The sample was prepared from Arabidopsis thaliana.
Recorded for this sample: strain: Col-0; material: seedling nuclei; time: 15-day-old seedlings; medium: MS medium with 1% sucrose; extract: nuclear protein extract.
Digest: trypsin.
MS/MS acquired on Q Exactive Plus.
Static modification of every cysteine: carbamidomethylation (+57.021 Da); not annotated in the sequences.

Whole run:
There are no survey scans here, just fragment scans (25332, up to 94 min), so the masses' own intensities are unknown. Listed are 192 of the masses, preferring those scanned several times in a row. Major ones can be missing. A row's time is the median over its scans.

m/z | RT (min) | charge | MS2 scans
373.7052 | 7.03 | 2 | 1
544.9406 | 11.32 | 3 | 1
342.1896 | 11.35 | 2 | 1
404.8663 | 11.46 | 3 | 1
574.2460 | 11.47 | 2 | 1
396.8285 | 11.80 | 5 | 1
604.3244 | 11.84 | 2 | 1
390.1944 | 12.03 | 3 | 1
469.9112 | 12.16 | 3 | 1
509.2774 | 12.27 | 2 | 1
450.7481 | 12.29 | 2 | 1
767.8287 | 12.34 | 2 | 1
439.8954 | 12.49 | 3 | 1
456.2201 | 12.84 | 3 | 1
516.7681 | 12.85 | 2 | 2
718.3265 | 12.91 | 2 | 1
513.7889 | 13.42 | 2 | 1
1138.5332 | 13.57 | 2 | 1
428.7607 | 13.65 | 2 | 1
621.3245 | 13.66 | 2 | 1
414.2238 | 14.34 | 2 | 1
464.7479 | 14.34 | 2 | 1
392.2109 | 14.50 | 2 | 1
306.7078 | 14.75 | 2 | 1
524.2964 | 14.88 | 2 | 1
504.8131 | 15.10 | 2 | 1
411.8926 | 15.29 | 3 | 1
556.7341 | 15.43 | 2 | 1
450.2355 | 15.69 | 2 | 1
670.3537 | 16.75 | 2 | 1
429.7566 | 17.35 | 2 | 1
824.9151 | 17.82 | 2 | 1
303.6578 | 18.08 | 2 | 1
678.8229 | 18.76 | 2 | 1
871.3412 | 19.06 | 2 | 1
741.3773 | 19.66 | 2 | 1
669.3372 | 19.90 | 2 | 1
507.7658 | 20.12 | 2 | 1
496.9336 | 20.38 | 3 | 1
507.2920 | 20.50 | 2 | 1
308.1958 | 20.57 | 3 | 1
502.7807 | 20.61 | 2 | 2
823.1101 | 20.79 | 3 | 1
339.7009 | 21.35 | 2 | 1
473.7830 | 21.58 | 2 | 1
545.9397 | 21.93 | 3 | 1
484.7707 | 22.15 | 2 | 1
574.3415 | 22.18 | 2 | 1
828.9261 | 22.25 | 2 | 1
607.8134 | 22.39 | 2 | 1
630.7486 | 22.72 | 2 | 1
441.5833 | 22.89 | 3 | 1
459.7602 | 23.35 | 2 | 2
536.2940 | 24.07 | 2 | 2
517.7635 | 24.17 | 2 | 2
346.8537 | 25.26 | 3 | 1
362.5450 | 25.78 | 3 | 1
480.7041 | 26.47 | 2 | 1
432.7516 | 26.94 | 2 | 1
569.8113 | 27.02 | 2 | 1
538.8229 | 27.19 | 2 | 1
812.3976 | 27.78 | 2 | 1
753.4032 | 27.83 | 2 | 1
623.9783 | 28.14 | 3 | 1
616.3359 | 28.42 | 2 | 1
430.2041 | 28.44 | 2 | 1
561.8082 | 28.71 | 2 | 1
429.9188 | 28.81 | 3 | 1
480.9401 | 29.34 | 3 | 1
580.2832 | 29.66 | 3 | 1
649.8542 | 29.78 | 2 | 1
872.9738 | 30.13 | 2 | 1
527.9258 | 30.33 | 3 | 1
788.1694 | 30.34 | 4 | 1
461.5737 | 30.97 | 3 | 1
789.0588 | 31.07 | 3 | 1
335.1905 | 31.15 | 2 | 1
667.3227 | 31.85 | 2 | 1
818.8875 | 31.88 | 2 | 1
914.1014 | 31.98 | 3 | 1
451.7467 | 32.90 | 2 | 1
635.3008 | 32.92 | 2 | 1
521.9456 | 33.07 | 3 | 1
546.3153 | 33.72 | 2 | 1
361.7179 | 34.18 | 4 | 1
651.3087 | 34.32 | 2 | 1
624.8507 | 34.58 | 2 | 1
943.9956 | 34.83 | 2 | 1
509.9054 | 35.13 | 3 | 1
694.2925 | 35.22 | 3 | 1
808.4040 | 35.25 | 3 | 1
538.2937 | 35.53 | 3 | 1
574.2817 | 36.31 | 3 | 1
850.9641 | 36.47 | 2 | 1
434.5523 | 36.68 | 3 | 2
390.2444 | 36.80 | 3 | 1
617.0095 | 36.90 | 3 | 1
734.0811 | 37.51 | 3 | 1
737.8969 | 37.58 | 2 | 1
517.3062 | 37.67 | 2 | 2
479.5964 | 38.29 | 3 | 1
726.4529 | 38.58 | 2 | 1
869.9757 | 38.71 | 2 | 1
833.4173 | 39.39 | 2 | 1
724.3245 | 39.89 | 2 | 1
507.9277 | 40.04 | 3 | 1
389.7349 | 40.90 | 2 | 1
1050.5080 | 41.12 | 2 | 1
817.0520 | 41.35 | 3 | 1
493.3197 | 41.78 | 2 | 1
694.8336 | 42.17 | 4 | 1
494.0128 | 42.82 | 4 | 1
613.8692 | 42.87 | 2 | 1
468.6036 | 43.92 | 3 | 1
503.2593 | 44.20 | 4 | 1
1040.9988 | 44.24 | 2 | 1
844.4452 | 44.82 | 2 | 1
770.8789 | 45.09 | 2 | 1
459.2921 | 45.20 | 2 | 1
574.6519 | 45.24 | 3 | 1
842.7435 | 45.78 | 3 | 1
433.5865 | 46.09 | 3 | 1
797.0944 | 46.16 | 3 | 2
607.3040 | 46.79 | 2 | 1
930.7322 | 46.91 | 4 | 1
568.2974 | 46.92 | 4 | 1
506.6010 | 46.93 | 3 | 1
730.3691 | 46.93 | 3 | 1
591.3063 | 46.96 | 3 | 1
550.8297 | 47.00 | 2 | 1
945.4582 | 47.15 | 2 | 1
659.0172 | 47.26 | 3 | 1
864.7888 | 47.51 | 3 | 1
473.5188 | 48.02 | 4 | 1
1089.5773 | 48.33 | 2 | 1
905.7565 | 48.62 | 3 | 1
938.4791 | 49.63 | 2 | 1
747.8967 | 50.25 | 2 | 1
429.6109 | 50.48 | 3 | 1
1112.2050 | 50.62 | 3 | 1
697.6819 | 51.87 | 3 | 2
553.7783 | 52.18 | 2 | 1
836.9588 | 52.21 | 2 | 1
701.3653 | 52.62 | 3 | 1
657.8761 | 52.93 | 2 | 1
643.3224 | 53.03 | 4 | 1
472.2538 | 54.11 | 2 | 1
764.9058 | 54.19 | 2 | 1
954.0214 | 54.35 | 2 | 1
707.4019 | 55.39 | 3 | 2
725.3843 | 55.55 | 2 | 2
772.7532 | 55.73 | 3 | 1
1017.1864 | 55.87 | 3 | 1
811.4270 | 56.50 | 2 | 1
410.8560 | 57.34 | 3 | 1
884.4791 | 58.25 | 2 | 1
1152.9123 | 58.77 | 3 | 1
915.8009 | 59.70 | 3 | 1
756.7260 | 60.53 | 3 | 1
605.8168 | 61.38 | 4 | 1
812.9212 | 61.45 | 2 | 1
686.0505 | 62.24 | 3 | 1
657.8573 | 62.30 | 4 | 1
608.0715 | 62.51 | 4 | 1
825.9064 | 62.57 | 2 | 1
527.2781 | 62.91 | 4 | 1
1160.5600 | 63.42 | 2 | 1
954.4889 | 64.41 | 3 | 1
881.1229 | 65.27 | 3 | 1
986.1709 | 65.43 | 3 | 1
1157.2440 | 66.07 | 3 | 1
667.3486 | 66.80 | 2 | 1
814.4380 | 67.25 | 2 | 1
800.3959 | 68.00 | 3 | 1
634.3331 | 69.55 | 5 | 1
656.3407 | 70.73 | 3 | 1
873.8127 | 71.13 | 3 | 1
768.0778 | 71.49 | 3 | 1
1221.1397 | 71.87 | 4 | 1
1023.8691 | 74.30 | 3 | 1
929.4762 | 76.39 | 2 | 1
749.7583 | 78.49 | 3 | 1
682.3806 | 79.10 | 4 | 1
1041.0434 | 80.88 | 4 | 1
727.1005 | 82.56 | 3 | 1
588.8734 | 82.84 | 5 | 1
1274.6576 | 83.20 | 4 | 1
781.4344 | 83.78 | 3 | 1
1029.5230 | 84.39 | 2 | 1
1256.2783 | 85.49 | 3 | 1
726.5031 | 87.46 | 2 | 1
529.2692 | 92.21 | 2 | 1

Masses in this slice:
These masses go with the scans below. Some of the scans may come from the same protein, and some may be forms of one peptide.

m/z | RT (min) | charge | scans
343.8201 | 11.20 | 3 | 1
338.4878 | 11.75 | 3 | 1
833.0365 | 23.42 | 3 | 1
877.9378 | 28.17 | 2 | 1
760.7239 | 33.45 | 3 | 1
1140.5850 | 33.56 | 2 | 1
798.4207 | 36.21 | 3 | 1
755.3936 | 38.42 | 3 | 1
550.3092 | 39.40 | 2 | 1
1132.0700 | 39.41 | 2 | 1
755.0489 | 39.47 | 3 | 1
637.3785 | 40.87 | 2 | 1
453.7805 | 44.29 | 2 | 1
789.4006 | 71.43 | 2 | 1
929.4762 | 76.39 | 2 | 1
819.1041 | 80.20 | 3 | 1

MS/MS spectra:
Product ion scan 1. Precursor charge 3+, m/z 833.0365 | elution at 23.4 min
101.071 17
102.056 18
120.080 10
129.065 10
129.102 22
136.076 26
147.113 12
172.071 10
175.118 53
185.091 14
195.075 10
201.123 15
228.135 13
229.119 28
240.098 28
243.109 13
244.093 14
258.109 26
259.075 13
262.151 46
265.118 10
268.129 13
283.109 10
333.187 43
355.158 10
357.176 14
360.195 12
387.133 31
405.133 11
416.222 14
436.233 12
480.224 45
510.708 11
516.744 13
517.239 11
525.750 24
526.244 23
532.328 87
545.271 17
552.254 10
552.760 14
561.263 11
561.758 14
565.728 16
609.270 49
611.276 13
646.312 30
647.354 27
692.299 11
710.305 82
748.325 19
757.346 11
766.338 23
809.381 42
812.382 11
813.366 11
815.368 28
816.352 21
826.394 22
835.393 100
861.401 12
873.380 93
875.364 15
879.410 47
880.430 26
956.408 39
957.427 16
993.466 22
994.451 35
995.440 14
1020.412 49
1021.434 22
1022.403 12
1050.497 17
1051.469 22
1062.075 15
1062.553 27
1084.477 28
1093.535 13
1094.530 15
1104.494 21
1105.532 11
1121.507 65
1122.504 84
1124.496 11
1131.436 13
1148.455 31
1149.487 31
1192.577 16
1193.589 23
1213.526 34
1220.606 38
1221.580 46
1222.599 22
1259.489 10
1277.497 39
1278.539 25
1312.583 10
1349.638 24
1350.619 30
Proposed sequence: EYRDTTLNGAVEQM(ox)YTEM(ox)ASR
Probability: 99%
Protein: Large ribosomal subunit protein eL20y (RPL18AB, P51418) (or a close relative)
Peak identities: y1 +R 175.118 | y2 +S 262.151 | y3 +A 333.187 | y4 +M(ox) 480.224 | y5 +E 609.270 | y6 +T 710.305 | y7 +Y 873.380 | y8 +M(ox) 1020.412 | y8^2 510.708 | y9 +Q 1148.455 | y10 +E 1277.497 | b6 766.338 | b7 +L 879.410 | b8 +N 993.466 | b9 +G 1050.497 | b9^2 525.750 | b10 +A 1121.507 | b10^2 561.263 | b11 +V 1220.606 | b12 +E 1349.638 | y4-CH4SO 416.222 | y5-CH4SO 545.271 | y6-CH4SO 646.312 | y6-H2O 692.299 | y7-CH4SO 809.381 | y8-CH4SO 956.408 | y9-CH4SO 1084.477 | y9-NH3 1131.436 | y9-H2O^2 565.728 | y10-H2O 1259.489 | y11-CH4SO 1312.583 | b6-H2O 748.325 | b7-H2O 861.401 | b9-H2O^2 516.744 | b9-NH3^2 517.239 | b10-NH3 1104.494 | b10-H2O^2 552.254 | b10-NH3^2 552.760 | a1 102.056 | a2 265.118 | internal GA 129.065 | internal NG 172.071 | internal VE-CO 201.123 | internal LN 228.135 | internal VE 229.119 | internal EQ-H2O 240.098 | internal NGA 243.109 | internal EQ 258.109 | internal VEQ 357.176 | Imm-Q 101.071 | Imm-Y 136.076 | b10 isotope 1122.504

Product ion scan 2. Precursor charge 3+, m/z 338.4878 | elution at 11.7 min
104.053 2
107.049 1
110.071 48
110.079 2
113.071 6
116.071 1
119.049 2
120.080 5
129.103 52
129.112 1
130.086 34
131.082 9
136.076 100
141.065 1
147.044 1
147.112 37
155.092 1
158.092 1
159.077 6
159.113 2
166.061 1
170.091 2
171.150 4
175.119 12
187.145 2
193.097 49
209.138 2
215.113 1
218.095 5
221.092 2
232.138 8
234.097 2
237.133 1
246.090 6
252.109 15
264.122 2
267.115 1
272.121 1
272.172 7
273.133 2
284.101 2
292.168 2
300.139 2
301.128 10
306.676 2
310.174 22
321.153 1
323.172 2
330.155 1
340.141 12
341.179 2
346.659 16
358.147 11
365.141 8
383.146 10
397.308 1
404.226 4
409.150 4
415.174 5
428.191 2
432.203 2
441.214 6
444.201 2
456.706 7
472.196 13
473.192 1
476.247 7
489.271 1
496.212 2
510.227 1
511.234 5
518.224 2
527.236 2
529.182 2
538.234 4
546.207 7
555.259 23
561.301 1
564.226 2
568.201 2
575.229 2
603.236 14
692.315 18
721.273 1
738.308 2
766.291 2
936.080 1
Proposed sequence: TGYHNMYK
Probability: 99%
Protein: Large ribosomal subunit protein eL20y (RPL18AB, P51418) (or a close relative)
Peak identities: y1 +K 147.112 | y2 +Y 310.174 | y3 +M 441.214 | y4 +N 555.259 | y5 +H 692.315 | y5^2 346.659 | y6^2 +Y 428.191 | y7^2 +G 456.706 | b2 +TG 159.077 | y1-H2O 129.103 | y1-NH3 130.086 | y4-NH3 538.234 | b2-H2O 141.065 | a2 131.082 | internal GY-CO 193.097 | internal NM-CO 218.095 | internal GY 221.092 | internal NM 246.090 | internal HN 252.109 | internal YH-CO 273.133 | internal YH 301.128 | internal GYH 358.147 | internal HNM 383.146 | internal NMY 409.150 | internal YHNM 546.207 | Imm-M 104.053 | Imm-H 110.071 | Imm-Y 136.076

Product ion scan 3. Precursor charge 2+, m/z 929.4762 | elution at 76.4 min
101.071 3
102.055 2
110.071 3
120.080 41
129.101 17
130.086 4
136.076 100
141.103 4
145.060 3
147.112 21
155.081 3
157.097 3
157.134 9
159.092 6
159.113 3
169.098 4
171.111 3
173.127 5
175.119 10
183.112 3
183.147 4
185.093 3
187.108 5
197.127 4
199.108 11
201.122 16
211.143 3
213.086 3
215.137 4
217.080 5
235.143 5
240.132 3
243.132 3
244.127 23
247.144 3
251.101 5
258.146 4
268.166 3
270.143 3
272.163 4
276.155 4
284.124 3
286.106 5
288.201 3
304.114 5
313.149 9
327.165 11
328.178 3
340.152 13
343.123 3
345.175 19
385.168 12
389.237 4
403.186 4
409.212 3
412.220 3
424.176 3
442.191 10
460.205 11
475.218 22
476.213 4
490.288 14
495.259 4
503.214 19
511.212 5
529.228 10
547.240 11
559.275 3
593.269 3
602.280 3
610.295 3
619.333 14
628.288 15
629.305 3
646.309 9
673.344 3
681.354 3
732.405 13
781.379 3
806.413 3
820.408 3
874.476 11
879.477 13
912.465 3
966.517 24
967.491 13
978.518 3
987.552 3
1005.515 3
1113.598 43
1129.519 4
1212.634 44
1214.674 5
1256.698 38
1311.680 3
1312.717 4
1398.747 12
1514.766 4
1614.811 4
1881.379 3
Proposed sequence: SGVTDSVVFSFLETLEK
Probability: 99%
Protein: CRM domain-containing protein (AN1_LOCUS20767, A0A654FWU6)
Peak identities: y1 +K 147.112 | y2 +E 276.155 | y3 +L 389.237 | y4 +T 490.288 | y5 +E 619.333 | y6 +L 732.405 | y7 +F 879.477 | y8 +S 966.517 | y9 +F 1113.598 | y10 +V 1212.634 | y12 +SV 1398.747 | y14 +TD 1614.811 | b2 +SG 145.060 | b3 +V 244.127 | b4 +T 345.175 | b5 +D 460.205 | b6 +S 547.240 | b7 +V 646.309 | y1-H2O 129.101 | y1-NH3 130.086 | y2-H2O 258.146 | b4-H2O 327.165 | b5-H2O 442.191 | b6-H2O 529.228 | b7-H2O 628.288 | internal GV 157.097 | internal SV-CO 159.113 | internal SV-H2O 169.098 | internal VT-CO 173.127 | internal VT-H2O 183.112 | internal SV 187.108 | internal TL-H2O 197.127 | internal VT 201.122 | internal TL 215.137 | internal TD 217.080 | internal LE 243.132 | internal VF 247.144 | internal TDS 304.114 | internal FSFL 495.259 | Imm-E 102.055 | Imm-F 120.080

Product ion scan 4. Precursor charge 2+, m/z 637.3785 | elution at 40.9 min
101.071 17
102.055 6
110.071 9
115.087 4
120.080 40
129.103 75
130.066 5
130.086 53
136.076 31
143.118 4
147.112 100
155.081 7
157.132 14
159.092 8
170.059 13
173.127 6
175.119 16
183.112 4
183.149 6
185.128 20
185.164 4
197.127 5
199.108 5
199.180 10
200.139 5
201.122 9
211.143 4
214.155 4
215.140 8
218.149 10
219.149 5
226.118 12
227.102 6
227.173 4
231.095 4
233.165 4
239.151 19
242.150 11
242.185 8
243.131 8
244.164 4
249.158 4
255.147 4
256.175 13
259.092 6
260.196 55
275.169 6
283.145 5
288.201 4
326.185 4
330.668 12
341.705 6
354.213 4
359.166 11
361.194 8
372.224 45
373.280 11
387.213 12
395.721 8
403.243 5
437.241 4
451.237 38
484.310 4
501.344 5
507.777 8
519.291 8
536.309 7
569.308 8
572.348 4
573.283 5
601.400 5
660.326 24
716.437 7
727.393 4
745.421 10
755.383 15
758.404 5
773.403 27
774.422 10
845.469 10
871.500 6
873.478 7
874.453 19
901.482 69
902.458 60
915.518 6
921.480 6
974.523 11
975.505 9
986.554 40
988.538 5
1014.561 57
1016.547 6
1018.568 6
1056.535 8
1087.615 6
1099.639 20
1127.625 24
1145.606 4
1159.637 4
Proposed sequence: VRFPCIQIIK
Probability: 99%
Protein: Large ribosomal subunit protein eL20y (RPL18AB, P51418) (or a close relative)
Peak identities: y1 +K 147.112 | y2 +I 260.196 | y3 +I 373.280 | y4 +Q 501.344 | y7 +PCI 871.500 | y8 +F 1018.568 | b2 +VR 256.175 | b3 +F 403.243 | b5 +PC 660.326 | b5^2 330.668 | b6 +I 773.403 | b6^2 387.213 | b7 +Q 901.482 | b7^2 451.237 | b8 +I 1014.561 | b8^2 507.777 | b9 +I 1127.625 | y1-H2O 129.103 | y1-NH3 130.086 | y2-H2O 242.185 | y4-NH3 484.310 | b2-NH3 239.151 | a7 873.478 | a8 986.554 | a9 1099.639 | internal II-CO 199.180 | internal IQ-CO 214.155 | internal II 227.173 | internal IQ 242.150 | Imm-Q 101.071 | Imm-F 120.080

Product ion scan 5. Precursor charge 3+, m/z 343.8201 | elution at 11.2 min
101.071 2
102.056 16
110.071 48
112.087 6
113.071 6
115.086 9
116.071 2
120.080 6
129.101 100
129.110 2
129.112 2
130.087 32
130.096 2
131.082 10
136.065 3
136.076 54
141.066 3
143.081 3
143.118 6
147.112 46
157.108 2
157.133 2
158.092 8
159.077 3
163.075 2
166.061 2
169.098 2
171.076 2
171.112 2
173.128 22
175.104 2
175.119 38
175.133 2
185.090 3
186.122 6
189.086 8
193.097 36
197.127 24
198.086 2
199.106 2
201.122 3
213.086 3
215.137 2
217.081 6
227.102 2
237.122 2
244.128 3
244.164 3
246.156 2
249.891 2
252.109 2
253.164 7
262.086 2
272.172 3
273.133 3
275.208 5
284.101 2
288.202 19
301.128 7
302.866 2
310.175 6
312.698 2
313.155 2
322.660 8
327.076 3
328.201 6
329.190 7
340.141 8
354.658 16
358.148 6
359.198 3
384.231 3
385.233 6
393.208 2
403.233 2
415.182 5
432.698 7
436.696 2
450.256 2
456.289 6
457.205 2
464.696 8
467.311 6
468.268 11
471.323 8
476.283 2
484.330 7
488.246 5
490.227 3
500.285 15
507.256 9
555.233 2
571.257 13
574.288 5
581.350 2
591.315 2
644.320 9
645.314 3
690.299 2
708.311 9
Relative to scan 2, this peptide measures about 16.00 Da heavier. The peaks in common include scan 2's b2, y1 and y2. Shifted by that mass, divided by the ion's charge: scan 2's y3 to 457.205, y4 to 571.257, y5 to 708.311, y5^2 to 354.658, y7^2 to 464.696.
Proposed sequence: TGYHNM(ox)YK
Probability: 99%
Protein: Large ribosomal subunit protein eL20y (RPL18AB, P51418) (or a close relative)
Peak identities: y1 +K 147.112 | y2 +Y 310.175 | y3 +M(ox) 457.205 | y4 +N 571.257 | y5 +H 708.311 | y5^2 354.658 | y7^2 +GY 464.696 | b2 +TG 159.077 | y1-H2O 129.101 | y1-NH3 130.087 | y3-CH4SO 393.208 | y4-CH4SO 507.256 | y5-CH4SO^2 322.660 | b2-H2O 141.066 | b5-H2O 555.233 | a2 131.082 | internal GYH 358.148 | Imm-H 110.071 | Imm-Y 136.076

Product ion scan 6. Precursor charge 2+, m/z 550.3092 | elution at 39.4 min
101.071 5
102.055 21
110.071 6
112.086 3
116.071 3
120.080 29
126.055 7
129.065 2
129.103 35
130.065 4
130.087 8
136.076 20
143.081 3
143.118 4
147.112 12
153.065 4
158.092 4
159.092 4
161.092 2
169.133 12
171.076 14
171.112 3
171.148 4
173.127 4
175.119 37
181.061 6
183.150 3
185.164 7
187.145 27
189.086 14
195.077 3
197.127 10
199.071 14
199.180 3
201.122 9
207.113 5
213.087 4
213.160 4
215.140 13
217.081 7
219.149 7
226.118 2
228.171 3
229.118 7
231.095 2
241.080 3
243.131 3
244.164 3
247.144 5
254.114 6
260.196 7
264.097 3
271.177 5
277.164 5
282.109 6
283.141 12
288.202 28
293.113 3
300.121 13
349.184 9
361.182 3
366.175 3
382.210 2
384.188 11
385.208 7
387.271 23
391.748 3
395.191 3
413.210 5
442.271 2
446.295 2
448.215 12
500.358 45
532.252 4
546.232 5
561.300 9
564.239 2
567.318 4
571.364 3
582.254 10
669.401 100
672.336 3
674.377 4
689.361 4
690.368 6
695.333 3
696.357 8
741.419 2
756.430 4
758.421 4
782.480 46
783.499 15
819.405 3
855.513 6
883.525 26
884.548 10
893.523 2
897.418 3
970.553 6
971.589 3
Proposed sequence: no confident match

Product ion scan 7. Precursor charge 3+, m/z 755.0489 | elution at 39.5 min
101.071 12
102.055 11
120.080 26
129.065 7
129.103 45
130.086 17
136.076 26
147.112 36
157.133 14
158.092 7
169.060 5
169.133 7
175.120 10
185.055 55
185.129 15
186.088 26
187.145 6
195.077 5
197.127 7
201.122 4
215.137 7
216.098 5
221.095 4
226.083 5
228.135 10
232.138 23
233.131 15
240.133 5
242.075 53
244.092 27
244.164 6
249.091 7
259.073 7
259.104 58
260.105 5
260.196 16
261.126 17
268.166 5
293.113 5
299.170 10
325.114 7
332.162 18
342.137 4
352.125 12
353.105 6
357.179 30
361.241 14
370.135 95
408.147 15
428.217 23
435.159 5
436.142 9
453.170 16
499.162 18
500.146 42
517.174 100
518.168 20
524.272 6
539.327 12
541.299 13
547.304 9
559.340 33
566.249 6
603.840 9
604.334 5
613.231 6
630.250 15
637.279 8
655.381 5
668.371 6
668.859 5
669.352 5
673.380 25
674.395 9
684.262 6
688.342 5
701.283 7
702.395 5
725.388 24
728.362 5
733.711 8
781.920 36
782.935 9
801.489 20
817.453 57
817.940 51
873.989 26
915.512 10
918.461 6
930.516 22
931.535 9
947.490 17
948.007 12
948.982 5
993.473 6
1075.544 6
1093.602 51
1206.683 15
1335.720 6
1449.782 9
Proposed sequence: SN(-nh3)GQM(ox)LAINEIYEKNPTTIK
Probability: 70%
Protein: Large ribosomal subunit protein eL20y (RPL18AB, P51418), if the peptide is right
Peak identities: y1 +K 147.112 | y2 +I 260.196 | y3 +T 361.241 | y5 +PT 559.340 | y6 +N 673.380 | y7 +K 801.489 | y8 +E 930.516 | y9 +Y 1093.602 | y9^2 547.304 | y10 +I 1206.683 | y10^2 603.840 | y11 +E 1335.720 | y11^2 668.371 | y12 +N 1449.782 | y12^2 725.388 | y13^2 +I 781.920 | y14^2 +A 817.453 | y15^2 +L 873.989 | y16^2 +M(ox) 947.490 | b2 +SN(-nh3) 185.055 | b3 +G 242.075 | b4 +Q 370.135 | b5 +M(ox) 517.174 | b6 +L 630.250 | b7 +A 701.283 | y1-H2O 129.103 | y1-NH3 130.086 | y6-H2O 655.381 | b4-H2O 352.125 | b4-NH3 353.105 | b5-CH4SO 453.170 | b5-H2O 499.162 | b5-NH3 500.146 | b6-NH3 613.231 | b7-NH3 684.262 | b18-H2O^2 993.473 | parent-CH4SO^3 733.711 | internal LA-CO 157.133 | internal GQ-CO 158.092 | internal LA 185.129 | internal GQ 186.088 | internal TI-CO 187.145 | internal TI-H2O 197.127 | internal TI 215.137 | internal NE-CO 216.098 | internal NE-H2O 226.083 | internal IN 228.135 | internal M(ox)L-CO 233.131 | internal NE 244.092 | internal M(ox)L 261.126 | internal YE 293.113 | internal AIN 299.170 | internal M(ox)LA 332.162 | internal INE 357.179 | internal AINE 428.217 | Imm-Q 101.071 | Imm-E 102.055 | Imm-Y 136.076

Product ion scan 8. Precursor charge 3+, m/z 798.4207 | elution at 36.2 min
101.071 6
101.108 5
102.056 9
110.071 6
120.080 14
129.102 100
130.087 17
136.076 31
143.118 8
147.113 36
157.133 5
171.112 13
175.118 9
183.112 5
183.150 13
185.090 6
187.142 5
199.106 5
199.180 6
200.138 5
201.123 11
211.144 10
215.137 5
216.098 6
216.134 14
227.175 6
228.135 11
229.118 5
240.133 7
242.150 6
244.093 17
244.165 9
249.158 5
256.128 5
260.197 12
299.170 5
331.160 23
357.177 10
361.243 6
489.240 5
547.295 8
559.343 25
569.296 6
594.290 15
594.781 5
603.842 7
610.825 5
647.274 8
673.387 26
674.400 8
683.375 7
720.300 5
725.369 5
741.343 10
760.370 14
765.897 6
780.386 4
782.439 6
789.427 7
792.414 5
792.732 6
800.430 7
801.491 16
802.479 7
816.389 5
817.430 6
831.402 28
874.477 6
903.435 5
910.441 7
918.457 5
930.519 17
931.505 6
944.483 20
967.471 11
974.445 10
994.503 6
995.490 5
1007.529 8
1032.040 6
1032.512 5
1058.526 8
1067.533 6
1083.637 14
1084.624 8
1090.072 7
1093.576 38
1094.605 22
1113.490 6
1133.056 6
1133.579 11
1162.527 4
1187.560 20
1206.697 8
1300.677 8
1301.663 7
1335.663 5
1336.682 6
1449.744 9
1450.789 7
Proposed sequence: KSN(deam)GQMLAINEIYEKNPTTIK
Probability: 98%
Protein: Large ribosomal subunit protein eL20y (RPL18AB, P51418)
Peak identities: y1 +K 147.113 | y2 +I 260.197 | y3 +T 361.243 | y5 +PT 559.343 | y6 +N 673.387 | y7 +K 801.491 | y8 +E 930.519 | y9 +Y 1093.576 | y9^2 547.295 | y10 +I 1206.697 | y10^2 603.842 | y12 +NE 1449.744 | y12^2 725.369 | y14^2 +AI 817.430 | y18^2 1032.040 | y20^2 +SN(deam) 1133.056 | b2 +KS 216.134 | b3 +N(deam) 331.160 | b6 +GQM 647.274 | b7 +L 760.370 | b8 +A 831.402 | b9 +I 944.483 | b10 +N 1058.526 | b11 +E 1187.560 | b11^2 594.290 | b12 +I 1300.677 | b19^2 1067.533 | y1-H2O 129.102 | y1-NH3 130.087 | b2-NH3 199.106 | a1 101.108 | parent-H2O^3 792.414 | parent-NH3^3 792.732 | internal TI-CO 187.142 | internal IN-CO 200.138 | internal TI 215.137 | internal NE-CO 216.098 | internal IN 228.135 | internal NE 244.093 | internal AIN 299.170 | internal INE 357.177 | Imm-Q 101.071 | Imm-E 102.056 | Imm-Y 136.076

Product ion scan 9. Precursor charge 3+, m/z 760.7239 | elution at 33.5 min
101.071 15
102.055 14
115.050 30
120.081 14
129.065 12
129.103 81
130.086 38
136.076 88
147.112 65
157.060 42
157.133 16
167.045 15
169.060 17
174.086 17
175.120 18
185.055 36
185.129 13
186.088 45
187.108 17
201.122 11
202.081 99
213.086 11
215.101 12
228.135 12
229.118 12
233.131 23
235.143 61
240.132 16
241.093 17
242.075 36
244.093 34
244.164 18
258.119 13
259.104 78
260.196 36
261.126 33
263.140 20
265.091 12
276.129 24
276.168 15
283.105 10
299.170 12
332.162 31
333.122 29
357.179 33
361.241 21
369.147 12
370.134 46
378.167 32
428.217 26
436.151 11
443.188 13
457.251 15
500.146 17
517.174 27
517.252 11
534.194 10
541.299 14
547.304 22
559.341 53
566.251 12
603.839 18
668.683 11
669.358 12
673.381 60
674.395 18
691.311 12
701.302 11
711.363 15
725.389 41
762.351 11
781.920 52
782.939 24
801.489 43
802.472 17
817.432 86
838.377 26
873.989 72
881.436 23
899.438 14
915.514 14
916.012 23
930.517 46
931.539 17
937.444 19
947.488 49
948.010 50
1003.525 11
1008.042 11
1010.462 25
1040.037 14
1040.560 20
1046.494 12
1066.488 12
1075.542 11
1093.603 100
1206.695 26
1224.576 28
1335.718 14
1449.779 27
Compared with scan 8, the neutral mass is about 113.09 Da lighter. The peaks in common include scan 8's y5, y6, y7, y8, y9^2, y10, y10^2 and y14^2. Moved by the same mass: that scan's b6 to 534.194 (b5 here).
Proposed sequence: SNGQM(ox)LAINEIYEKNPTTIK
Probability: 99%
Protein: Large ribosomal subunit protein eL20y (RPL18AB, P51418)
Peak identities: y1 +K 147.112 | y2 +I 260.196 | y3 +T 361.241 | y5 +PT 559.341 | y6 +N 673.381 | y7 +K 801.489 | y8 +E 930.517 | y9 +Y 1093.603 | y9^2 547.304 | y10 +I 1206.695 | y10^2 603.839 | y11 +E 1335.718 | y12 +N 1449.779 | y12^2 725.389 | y13^2 +I 781.920 | y14^2 +A 817.432 | y15^2 +L 873.989 | y16^2 +M(ox) 947.488 | y18^2 +GQ 1040.037 | b2 +SN 202.081 | b3 +G 259.104 | b5 +QM(ox) 534.194 | y1-H2O 129.103 | y1-NH3 130.086 | y8-NH3^2 457.251 | y18-CH4SO^2 1008.042 | b2-NH3 185.055 | b3-H2O 241.093 | b3-NH3 242.075 | b4-H2O 369.147 | b4-NH3 370.134 | b5-NH3 517.174 | b7-NH3 701.302 | a2 174.086 | internal LA-CO 157.133 | internal LA 185.129 | internal GQ 186.088 | internal IN 228.135 | internal M(ox)L-CO 233.131 | internal NE 244.093 | internal M(ox)L 261.126 | internal AIN 299.170 | internal M(ox)LA 332.162 | internal GQM(ox) 333.122 | Imm-Q 101.071 | Imm-E 102.055 | Imm-Y 136.076

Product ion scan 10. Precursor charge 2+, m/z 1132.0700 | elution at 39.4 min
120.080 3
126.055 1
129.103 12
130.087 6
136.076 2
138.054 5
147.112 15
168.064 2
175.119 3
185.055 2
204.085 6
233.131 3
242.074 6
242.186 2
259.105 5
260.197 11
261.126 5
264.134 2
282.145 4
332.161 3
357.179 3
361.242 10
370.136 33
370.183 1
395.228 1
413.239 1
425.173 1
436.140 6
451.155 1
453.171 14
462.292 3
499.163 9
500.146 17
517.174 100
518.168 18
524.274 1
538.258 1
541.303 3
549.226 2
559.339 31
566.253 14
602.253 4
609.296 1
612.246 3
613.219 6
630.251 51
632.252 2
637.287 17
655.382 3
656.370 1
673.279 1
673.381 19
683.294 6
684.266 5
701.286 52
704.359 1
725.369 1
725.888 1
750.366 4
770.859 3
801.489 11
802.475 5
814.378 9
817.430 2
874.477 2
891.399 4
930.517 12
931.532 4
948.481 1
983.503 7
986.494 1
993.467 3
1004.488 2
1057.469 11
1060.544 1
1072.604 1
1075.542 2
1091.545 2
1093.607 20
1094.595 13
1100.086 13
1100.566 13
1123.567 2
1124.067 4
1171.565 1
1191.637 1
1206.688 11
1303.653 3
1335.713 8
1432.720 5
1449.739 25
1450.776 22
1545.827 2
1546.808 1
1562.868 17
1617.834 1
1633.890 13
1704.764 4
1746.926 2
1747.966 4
Compared with scan 9, this peptide measures about 17.02 Da lighter. Shared peaks include scan 9's y5, y6, y7, y8, y9, y10, y11 and y14^2. Shifted by that mass: scan 9's b2 to 185.055, b3 to 242.074, b5 to 517.174.
Proposed sequence: SN(-nh3)GQM(ox)LAINEIYEKNPTTIK
Probability: 60%
Competing matches: SNGQ(-nh3)M(ox)LAINEIYEKNPTTIK, 10%
Protein: Large ribosomal subunit protein eL20y (RPL18AB, P51418), if the peptide is right
Peak identities under the best match: y1 +K 147.112 | y2 +I 260.197 | y3 +T 361.242 | y4 +T 462.292 | y5 +P 559.339 | y6 +N 673.381 | y7 +K 801.489 | y8 +E 930.517 | y9 +Y 1093.607 | y10 +I 1206.688 | y11 +E 1335.713 | y12 +N 1449.739 | y12^2 725.369 | y13 +I 1562.868 | y14 +A 1633.890 | y14^2 817.430 | b2 +SN(-nh3) 185.055 | b3 +G 242.074 | b4 +Q 370.136 | b5 +M(ox) 517.174 | b6 +L 630.251 | b7 +A 701.286 | b8 +I 814.378 | b10 +NE 1057.469 | b15 1704.764 | y1-H2O 129.103 | y1-NH3 130.087 | y2-H2O 242.186 | y6-H2O 655.382 | y6-NH3 656.370 | y12-NH3 1432.720 | y13-NH3 1545.827 | b5-CH4SO 453.171 | b5-H2O 499.163 | b5-NH3 500.146 | b6-CH4SO 566.253 | b6-H2O 612.246 | b6-NH3 613.219 | b7-CH4SO 637.287 | b7-H2O 683.294 | b7-NH3 684.266 | b18-H2O^2 993.467 | parent-NH3^2 1123.567 | internal M(ox)L-CO 233.131 | internal M(ox)L 261.126 | internal M(ox)LA 332.161 | internal PTTI 413.239 | Imm-Y 136.076 | parent-NH3^2 isotope 1124.067

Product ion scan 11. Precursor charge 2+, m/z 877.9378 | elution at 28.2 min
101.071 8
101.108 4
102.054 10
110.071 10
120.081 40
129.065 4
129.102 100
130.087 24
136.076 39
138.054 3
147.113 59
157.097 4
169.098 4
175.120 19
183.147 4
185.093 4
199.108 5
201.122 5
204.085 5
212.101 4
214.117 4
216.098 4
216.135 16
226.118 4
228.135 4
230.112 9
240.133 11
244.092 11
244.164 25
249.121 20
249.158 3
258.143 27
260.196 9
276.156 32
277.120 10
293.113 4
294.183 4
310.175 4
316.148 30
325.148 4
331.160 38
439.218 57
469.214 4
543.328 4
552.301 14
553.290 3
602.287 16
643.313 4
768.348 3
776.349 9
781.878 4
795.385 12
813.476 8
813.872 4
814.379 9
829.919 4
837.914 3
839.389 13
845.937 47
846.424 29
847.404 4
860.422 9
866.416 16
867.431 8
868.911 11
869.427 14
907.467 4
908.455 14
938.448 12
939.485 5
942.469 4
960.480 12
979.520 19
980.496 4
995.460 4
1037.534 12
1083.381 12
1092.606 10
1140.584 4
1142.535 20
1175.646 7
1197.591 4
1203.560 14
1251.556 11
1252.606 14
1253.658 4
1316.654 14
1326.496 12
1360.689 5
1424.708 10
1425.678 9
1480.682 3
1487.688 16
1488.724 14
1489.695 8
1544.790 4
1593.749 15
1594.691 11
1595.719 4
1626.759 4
Against scan 8, this peptide measures about 638.38 Da lighter. Recurring here: that scan's b2, b3 and y1. Moved by the same mass, divided by the ion's charge: scan 8's y20^2 to 813.872 (y14^2 here).
Proposed sequence: KSN(deam)GQM(ox)LAINEIYEK
Probability: 98%
Protein: Large ribosomal subunit protein eL20y (RPL18AB, P51418)
Peak identities: y1 +K 147.113 | y2 +E 276.156 | y3 +Y 439.218 | y4 +I 552.301 | y6 +NE 795.385 | y7 +I 908.455 | y8 +A 979.520 | y9 +L 1092.606 | y12 +GQM(ox) 1424.708 | y14 +SN(deam) 1626.759 | y14^2 813.872 | b2 +KS 216.135 | b3 +N(deam) 331.160 | b7 776.349 | b8 +A 847.404 | b9 +I 960.480 | b11 +NE 1203.560 | b11^2 602.287 | b12 +I 1316.654 | y1-H2O 129.102 | y1-NH3 130.087 | y2-H2O 258.143 | b2-NH3 199.108 | b9-H2O 942.469 | a1 101.108 | parent-CH4SO^2 845.937 | parent-NH3^2 869.427 | Imm-Q 101.071 | Imm-E 102.054 | Imm-Y 136.076

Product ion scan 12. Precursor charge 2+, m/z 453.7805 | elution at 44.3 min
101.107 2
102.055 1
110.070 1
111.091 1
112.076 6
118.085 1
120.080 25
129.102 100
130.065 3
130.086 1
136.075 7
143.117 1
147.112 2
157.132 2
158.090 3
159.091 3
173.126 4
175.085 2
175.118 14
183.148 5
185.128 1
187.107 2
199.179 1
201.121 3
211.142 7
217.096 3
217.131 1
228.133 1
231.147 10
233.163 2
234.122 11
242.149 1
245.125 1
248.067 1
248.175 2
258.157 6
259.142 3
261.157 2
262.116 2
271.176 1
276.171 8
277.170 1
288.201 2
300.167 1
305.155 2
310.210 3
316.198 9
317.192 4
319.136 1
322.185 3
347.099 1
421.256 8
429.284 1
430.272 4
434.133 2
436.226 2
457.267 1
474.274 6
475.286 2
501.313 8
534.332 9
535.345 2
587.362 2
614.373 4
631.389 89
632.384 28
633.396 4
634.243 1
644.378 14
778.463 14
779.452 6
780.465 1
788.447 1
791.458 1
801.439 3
Proposed sequence: KFPLVFR
Probability: 99%
Protein: Large ribosomal subunit protein eL20y (RPL18AB, P51418) (or a close relative)
Peak identities: y1 +R 175.118 | y2 +F 322.185 | y3 +V 421.256 | y4 +L 534.332 | y5 +P 631.389 | y5^2 316.198 | y6 +F 778.463 | b2 +KF 276.171 | y1-NH3 158.090 | y2-NH3 305.155 | y5-NH3 614.373 | b2-H2O 258.157 | b2-NH3 259.142 | a1 101.107 | a2 248.175 | internal PL-CO 183.148 | internal PL 211.142 | internal FP-CO 217.131 | internal FP 245.125 | internal PLV 310.210 | Imm-F 120.080

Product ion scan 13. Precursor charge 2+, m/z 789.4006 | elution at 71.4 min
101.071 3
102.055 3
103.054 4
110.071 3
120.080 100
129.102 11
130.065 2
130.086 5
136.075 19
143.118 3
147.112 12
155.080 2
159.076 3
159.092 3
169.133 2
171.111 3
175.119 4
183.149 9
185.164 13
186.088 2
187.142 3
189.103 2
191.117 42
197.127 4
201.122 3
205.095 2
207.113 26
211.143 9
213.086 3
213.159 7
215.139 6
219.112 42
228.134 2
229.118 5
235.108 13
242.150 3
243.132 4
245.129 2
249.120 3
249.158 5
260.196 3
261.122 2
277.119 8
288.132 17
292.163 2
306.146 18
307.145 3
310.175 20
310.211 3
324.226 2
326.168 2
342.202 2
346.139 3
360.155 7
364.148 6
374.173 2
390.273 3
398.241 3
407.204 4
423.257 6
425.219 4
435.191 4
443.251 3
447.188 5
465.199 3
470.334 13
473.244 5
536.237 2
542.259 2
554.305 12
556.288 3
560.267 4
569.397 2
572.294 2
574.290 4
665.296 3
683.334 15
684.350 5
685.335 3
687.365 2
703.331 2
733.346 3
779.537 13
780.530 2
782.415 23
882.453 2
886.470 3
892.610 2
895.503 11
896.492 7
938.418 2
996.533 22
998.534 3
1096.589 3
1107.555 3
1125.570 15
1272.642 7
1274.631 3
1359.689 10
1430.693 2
Proposed sequence: FASFETIVEMIYK
Probability: 99%
Protein: Mitochondrial phosphate carrier protein 3, mitochondrial (MPT3, Q9FMU6)
Peak identities: y1 +K 147.112 | y2 +Y 310.175 | y3 +I 423.257 | y4 +M 554.305 | y5 +E 683.334 | y6 +V 782.415 | y7 +I 895.503 | y8 +T 996.533 | y9 +E 1125.570 | y10 +F 1272.642 | y11 +S 1359.689 | b2 +FA 219.112 | b3 +S 306.146 | y1-H2O 129.102 | y1-NH3 130.086 | y2-H2O 292.163 | y9-H2O 1107.555 | b3-H2O 288.132 | b6-H2O 665.296 | a2 191.117 | internal AS 159.076 | internal IV-CO 185.164 | internal TI-CO 187.142 | internal TI-H2O 197.127 | internal VE-CO 201.122 | internal SF-CO 207.113 | internal IV 213.159 | internal TI 215.139 | internal VE 229.118 | internal SF 235.108 | internal MI 245.129 | internal FE-CO 249.120 | internal FE 277.119 | internal IVE 342.202 | internal SFE-H2O 346.139 | internal VEM 360.155 | internal SFE 364.148 | internal EMI 374.173 | internal ETIV 443.251 | internal SFET 465.199 | internal IVEM 473.244 | Imm-E 102.055 | Imm-F 120.080 | Imm-Y 136.075

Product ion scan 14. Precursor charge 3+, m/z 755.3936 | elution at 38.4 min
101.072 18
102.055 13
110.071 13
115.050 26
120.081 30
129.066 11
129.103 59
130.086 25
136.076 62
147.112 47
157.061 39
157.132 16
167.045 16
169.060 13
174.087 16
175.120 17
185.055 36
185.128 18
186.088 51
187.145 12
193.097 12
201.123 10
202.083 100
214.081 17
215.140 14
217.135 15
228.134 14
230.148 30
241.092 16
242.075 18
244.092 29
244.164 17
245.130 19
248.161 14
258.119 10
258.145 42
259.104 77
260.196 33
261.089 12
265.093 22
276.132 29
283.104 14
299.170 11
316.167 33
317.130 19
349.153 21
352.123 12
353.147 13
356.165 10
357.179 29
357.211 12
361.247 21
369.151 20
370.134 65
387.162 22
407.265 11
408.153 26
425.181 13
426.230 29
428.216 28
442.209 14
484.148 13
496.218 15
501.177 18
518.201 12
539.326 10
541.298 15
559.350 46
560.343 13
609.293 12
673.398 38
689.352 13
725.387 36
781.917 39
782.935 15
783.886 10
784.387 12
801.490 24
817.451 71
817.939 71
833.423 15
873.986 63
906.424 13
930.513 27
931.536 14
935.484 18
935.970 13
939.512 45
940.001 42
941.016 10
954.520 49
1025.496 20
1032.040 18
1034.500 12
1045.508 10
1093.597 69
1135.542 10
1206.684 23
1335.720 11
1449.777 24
Relative to scan 9, this peptide measures about 15.99 Da lighter. The peaks in common include that scan's y9, y10, y11, y12, y12^2, y13^2, y14^2 and y15^2. Moved by the same mass, divided by the ion's charge: scan 9's b5 to 518.201, y16^2 to 939.512, y18^2 to 1032.040.
Proposed sequence: SNGQMLAINEIYEKNPTTIK
Probability: 99%
Protein: Large ribosomal subunit protein eL20y (RPL18AB, P51418)
Peak identities: y1 +K 147.112 | y2 +I 260.196 | y3 +T 361.247 | y5 +PT 559.350 | y6 +N 673.398 | y7 +K 801.490 | y8 +E 930.513 | y9 +Y 1093.597 | y10 +I 1206.684 | y11 +E 1335.720 | y12 +N 1449.777 | y12^2 725.387 | y13^2 +I 781.917 | y14^2 +A 817.451 | y15^2 +L 873.986 | y16^2 +M 939.512 | y18^2 +GQ 1032.040 | b2 +SN 202.083 | b3 +G 259.104 | b4 +Q 387.162 | b5 +M 518.201 | y1-H2O 129.103 | y1-NH3 130.086 | b2-NH3 185.055 | b3-H2O 241.092 | b3-NH3 242.075 | b4-H2O 369.151 | b4-NH3 370.134 | b5-NH3 501.177 | a2 174.087 | internal LA 185.128 | internal GQ 186.088 | internal TI-CO 187.145 | internal TI 215.140 | internal IN 228.134 | internal NE 244.092 | internal EK 258.145 | internal GQM 317.130 | internal INE 357.179 | internal AINE 428.216 | Imm-Q 101.072 | Imm-E 102.055 | Imm-Y 136.076

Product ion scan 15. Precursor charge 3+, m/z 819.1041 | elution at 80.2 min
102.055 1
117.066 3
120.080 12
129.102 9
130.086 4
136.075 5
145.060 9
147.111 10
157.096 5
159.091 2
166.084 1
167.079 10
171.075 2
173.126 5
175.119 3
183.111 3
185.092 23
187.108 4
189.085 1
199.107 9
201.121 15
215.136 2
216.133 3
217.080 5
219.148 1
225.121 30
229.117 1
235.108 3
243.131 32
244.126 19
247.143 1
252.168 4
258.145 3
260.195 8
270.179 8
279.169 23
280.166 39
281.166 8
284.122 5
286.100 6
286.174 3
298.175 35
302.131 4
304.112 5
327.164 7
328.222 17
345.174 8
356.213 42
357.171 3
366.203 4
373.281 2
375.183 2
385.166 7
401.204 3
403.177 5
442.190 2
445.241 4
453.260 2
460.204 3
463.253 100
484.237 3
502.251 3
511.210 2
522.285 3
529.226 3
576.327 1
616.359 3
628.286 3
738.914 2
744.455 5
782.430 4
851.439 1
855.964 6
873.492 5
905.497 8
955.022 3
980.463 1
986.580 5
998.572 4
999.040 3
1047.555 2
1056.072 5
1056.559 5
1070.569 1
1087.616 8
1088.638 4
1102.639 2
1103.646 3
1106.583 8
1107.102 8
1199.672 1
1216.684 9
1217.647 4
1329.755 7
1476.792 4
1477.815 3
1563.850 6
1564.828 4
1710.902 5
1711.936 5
Relative to scan 3, the neutral mass is about 597.35 Da heavier. Recurring here: that scan's b2, b3, b4, b5 and y1. Shifted by that mass: scan 3's y2 to 873.492 (y7 here), y3 to 986.580 (y8 here), y5 to 1216.684 (y10 here), y6 to 1329.755 (y11 here), y8 to 1563.850 (y13 here).
Proposed sequence: SGVTDSVVFSFLETLEKNELLK
Probability: 99%
Protein: CRM domain-containing protein (AN1_LOCUS20767, A0A654FWU6)
Peak identities: y1 +K 147.111 | y2 +L 260.195 | y3 +L 373.281 | y5 +NE 616.359 | y6 +K 744.455 | y7 +E 873.492 | y8 +L 986.580 | y9 +T 1087.616 | y10 +E 1216.684 | y11 +L 1329.755 | y12^2 +F 738.914 | y13 +S 1563.850 | y13^2 782.430 | y14 +F 1710.902 | y14^2 855.964 | y15^2 +V 905.497 | y16^2 +V 955.022 | y18^2 +DS 1056.072 | y19^2 +T 1106.583 | b2 +SG 145.060 | b3 +V 244.126 | b4 +T 345.174 | b5 +D 460.204 | y1-H2O 129.102 | y1-NH3 130.086 | y18-NH3^2 1047.555 | b4-H2O 327.164 | b5-H2O 442.190 | b6-H2O 529.226 | b7-H2O 628.286 | a2 117.066 | a3 216.133 | internal GVT 258.145 | internal DSV-H2O 284.122 | internal TDS-H2O 286.100 | internal SVV 286.174 | internal DSV 302.131 | internal TDS 304.112 | internal ELL 356.213 | internal NEL 357.171 | internal VTDS 403.177 | Imm-E 102.055 | Imm-F 120.080

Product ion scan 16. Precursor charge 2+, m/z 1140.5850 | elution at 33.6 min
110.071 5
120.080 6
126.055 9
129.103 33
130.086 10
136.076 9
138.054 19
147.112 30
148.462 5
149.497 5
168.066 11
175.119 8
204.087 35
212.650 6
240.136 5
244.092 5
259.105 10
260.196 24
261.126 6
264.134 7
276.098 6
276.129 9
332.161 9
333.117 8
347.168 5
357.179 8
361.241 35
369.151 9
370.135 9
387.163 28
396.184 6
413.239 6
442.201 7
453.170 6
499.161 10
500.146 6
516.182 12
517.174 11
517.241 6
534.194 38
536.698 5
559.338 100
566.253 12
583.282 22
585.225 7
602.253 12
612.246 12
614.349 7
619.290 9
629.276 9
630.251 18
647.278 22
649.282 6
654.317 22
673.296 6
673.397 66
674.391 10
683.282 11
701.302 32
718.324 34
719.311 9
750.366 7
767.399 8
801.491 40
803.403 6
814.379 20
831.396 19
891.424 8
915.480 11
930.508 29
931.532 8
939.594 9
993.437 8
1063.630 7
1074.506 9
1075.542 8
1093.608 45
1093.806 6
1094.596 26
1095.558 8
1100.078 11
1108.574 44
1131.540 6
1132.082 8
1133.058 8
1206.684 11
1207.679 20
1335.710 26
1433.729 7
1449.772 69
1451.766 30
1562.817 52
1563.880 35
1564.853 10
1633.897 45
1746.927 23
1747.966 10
The same neutral mass as scan 9, in a different charge state and at about the same time. The peaks in common include scan 9's y5, y6, y7, y8, y9, y10, y11 and y12.
Proposed sequence: SNGQM(ox)LAINEIYEKNPTTIK
Probability: 99%
Protein: Large ribosomal subunit protein eL20y (RPL18AB, P51418)
Peak identities: y1 +K 147.112 | y2 +I 260.196 | y3 +T 361.241 | y5 +PT 559.338 | y6 +N 673.397 | y7 +K 801.491 | y8 +E 930.508 | y9 +Y 1093.608 | y10 +I 1206.684 | y11 +E 1335.710 | y12 +N 1449.772 | y13 +I 1562.817 | y14 +A 1633.897 | b3 +SNG 259.105 | b4 +Q 387.163 | b5 +M(ox) 534.194 | b6 +L 647.278 | b7 +A 718.324 | b8 +I 831.396 | b10 +NE 1074.506 | y1-H2O 129.103 | y1-NH3 130.086 | b4-H2O 369.151 | b4-NH3 370.135 | b5-H2O 516.182 | b5-NH3 517.174 | b6-CH4SO 583.282 | b6-H2O 629.276 | b6-NH3 630.251 | b7-CH4SO 654.317 | b7-NH3 701.302 | b8-CH4SO 767.399 | b8-NH3 814.379 | a6 619.290 | a8 803.403 | parent-CH4SO^2 1108.574 | parent-NH3^2 1132.082 | internal NE 244.092 | internal M(ox)L 261.126 | internal QM(ox) 276.098 | internal M(ox)LA 332.161 | internal INE 357.179 | internal PTTI 413.239 | Imm-Y 136.076

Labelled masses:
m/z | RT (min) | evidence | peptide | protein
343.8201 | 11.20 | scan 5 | TGYHNM(ox)YK | RPL18AB (or a close relative)
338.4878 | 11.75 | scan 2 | TGYHNMYK | RPL18AB (or a close relative)
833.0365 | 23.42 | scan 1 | EYRDTTLNGAVEQM(ox)YTEM(ox)ASR | RPL18AB (or a close relative)
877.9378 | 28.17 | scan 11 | KSN(deam)GQM(ox)LAINEIYEK | RPL18AB
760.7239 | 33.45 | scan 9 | SNGQM(ox)LAINEIYEKNPTTIK | RPL18AB
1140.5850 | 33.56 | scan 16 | SNGQM(ox)LAINEIYEKNPTTIK | RPL18AB
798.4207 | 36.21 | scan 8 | KSN(deam)GQMLAINEIYEKNPTTIK | RPL18AB
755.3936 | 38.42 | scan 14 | SNGQMLAINEIYEKNPTTIK | RPL18AB
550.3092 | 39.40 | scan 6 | not assigned | -
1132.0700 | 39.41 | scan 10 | SN(-nh3)GQM(ox)LAINEIYEKNPTTIK (uncertain) | RPL18AB, if the peptide is right
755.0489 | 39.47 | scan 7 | SN(-nh3)GQM(ox)LAINEIYEKNPTTIK (uncertain) | RPL18AB, if the peptide is right
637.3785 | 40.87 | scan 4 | VRFPCIQIIK | RPL18AB (or a close relative)
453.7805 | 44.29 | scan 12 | KFPLVFR | RPL18AB (or a close relative)
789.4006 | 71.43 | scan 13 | FASFETIVEMIYK | MPT3
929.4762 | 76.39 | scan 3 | SGVTDSVVFSFLETLEK | CRM domain-containing protein (A0A654FWU6)
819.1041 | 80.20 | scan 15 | SGVTDSVVFSFLETLEKNELLK | CRM domain-containing protein (A0A654FWU6)

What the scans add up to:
- Scans 1, 2, 4, 5, 8, 9, 11, 12, 14 and 16: 7 peptides of Large ribosomal subunit protein eL20y (RPL18AB, P51418). These scans cover residues 55-75, 87-115, 118-127 and 150-156 of its 178 residues. 4 of the peptides could also come from a close relative. Scans 7 and 10 may belong here too.
- Scans 3 and 15: 2 peptides of CRM domain-containing protein (AN1_LOCUS20767, A0A654FWU6). These scans cover residues 180-201 of its 296 residues.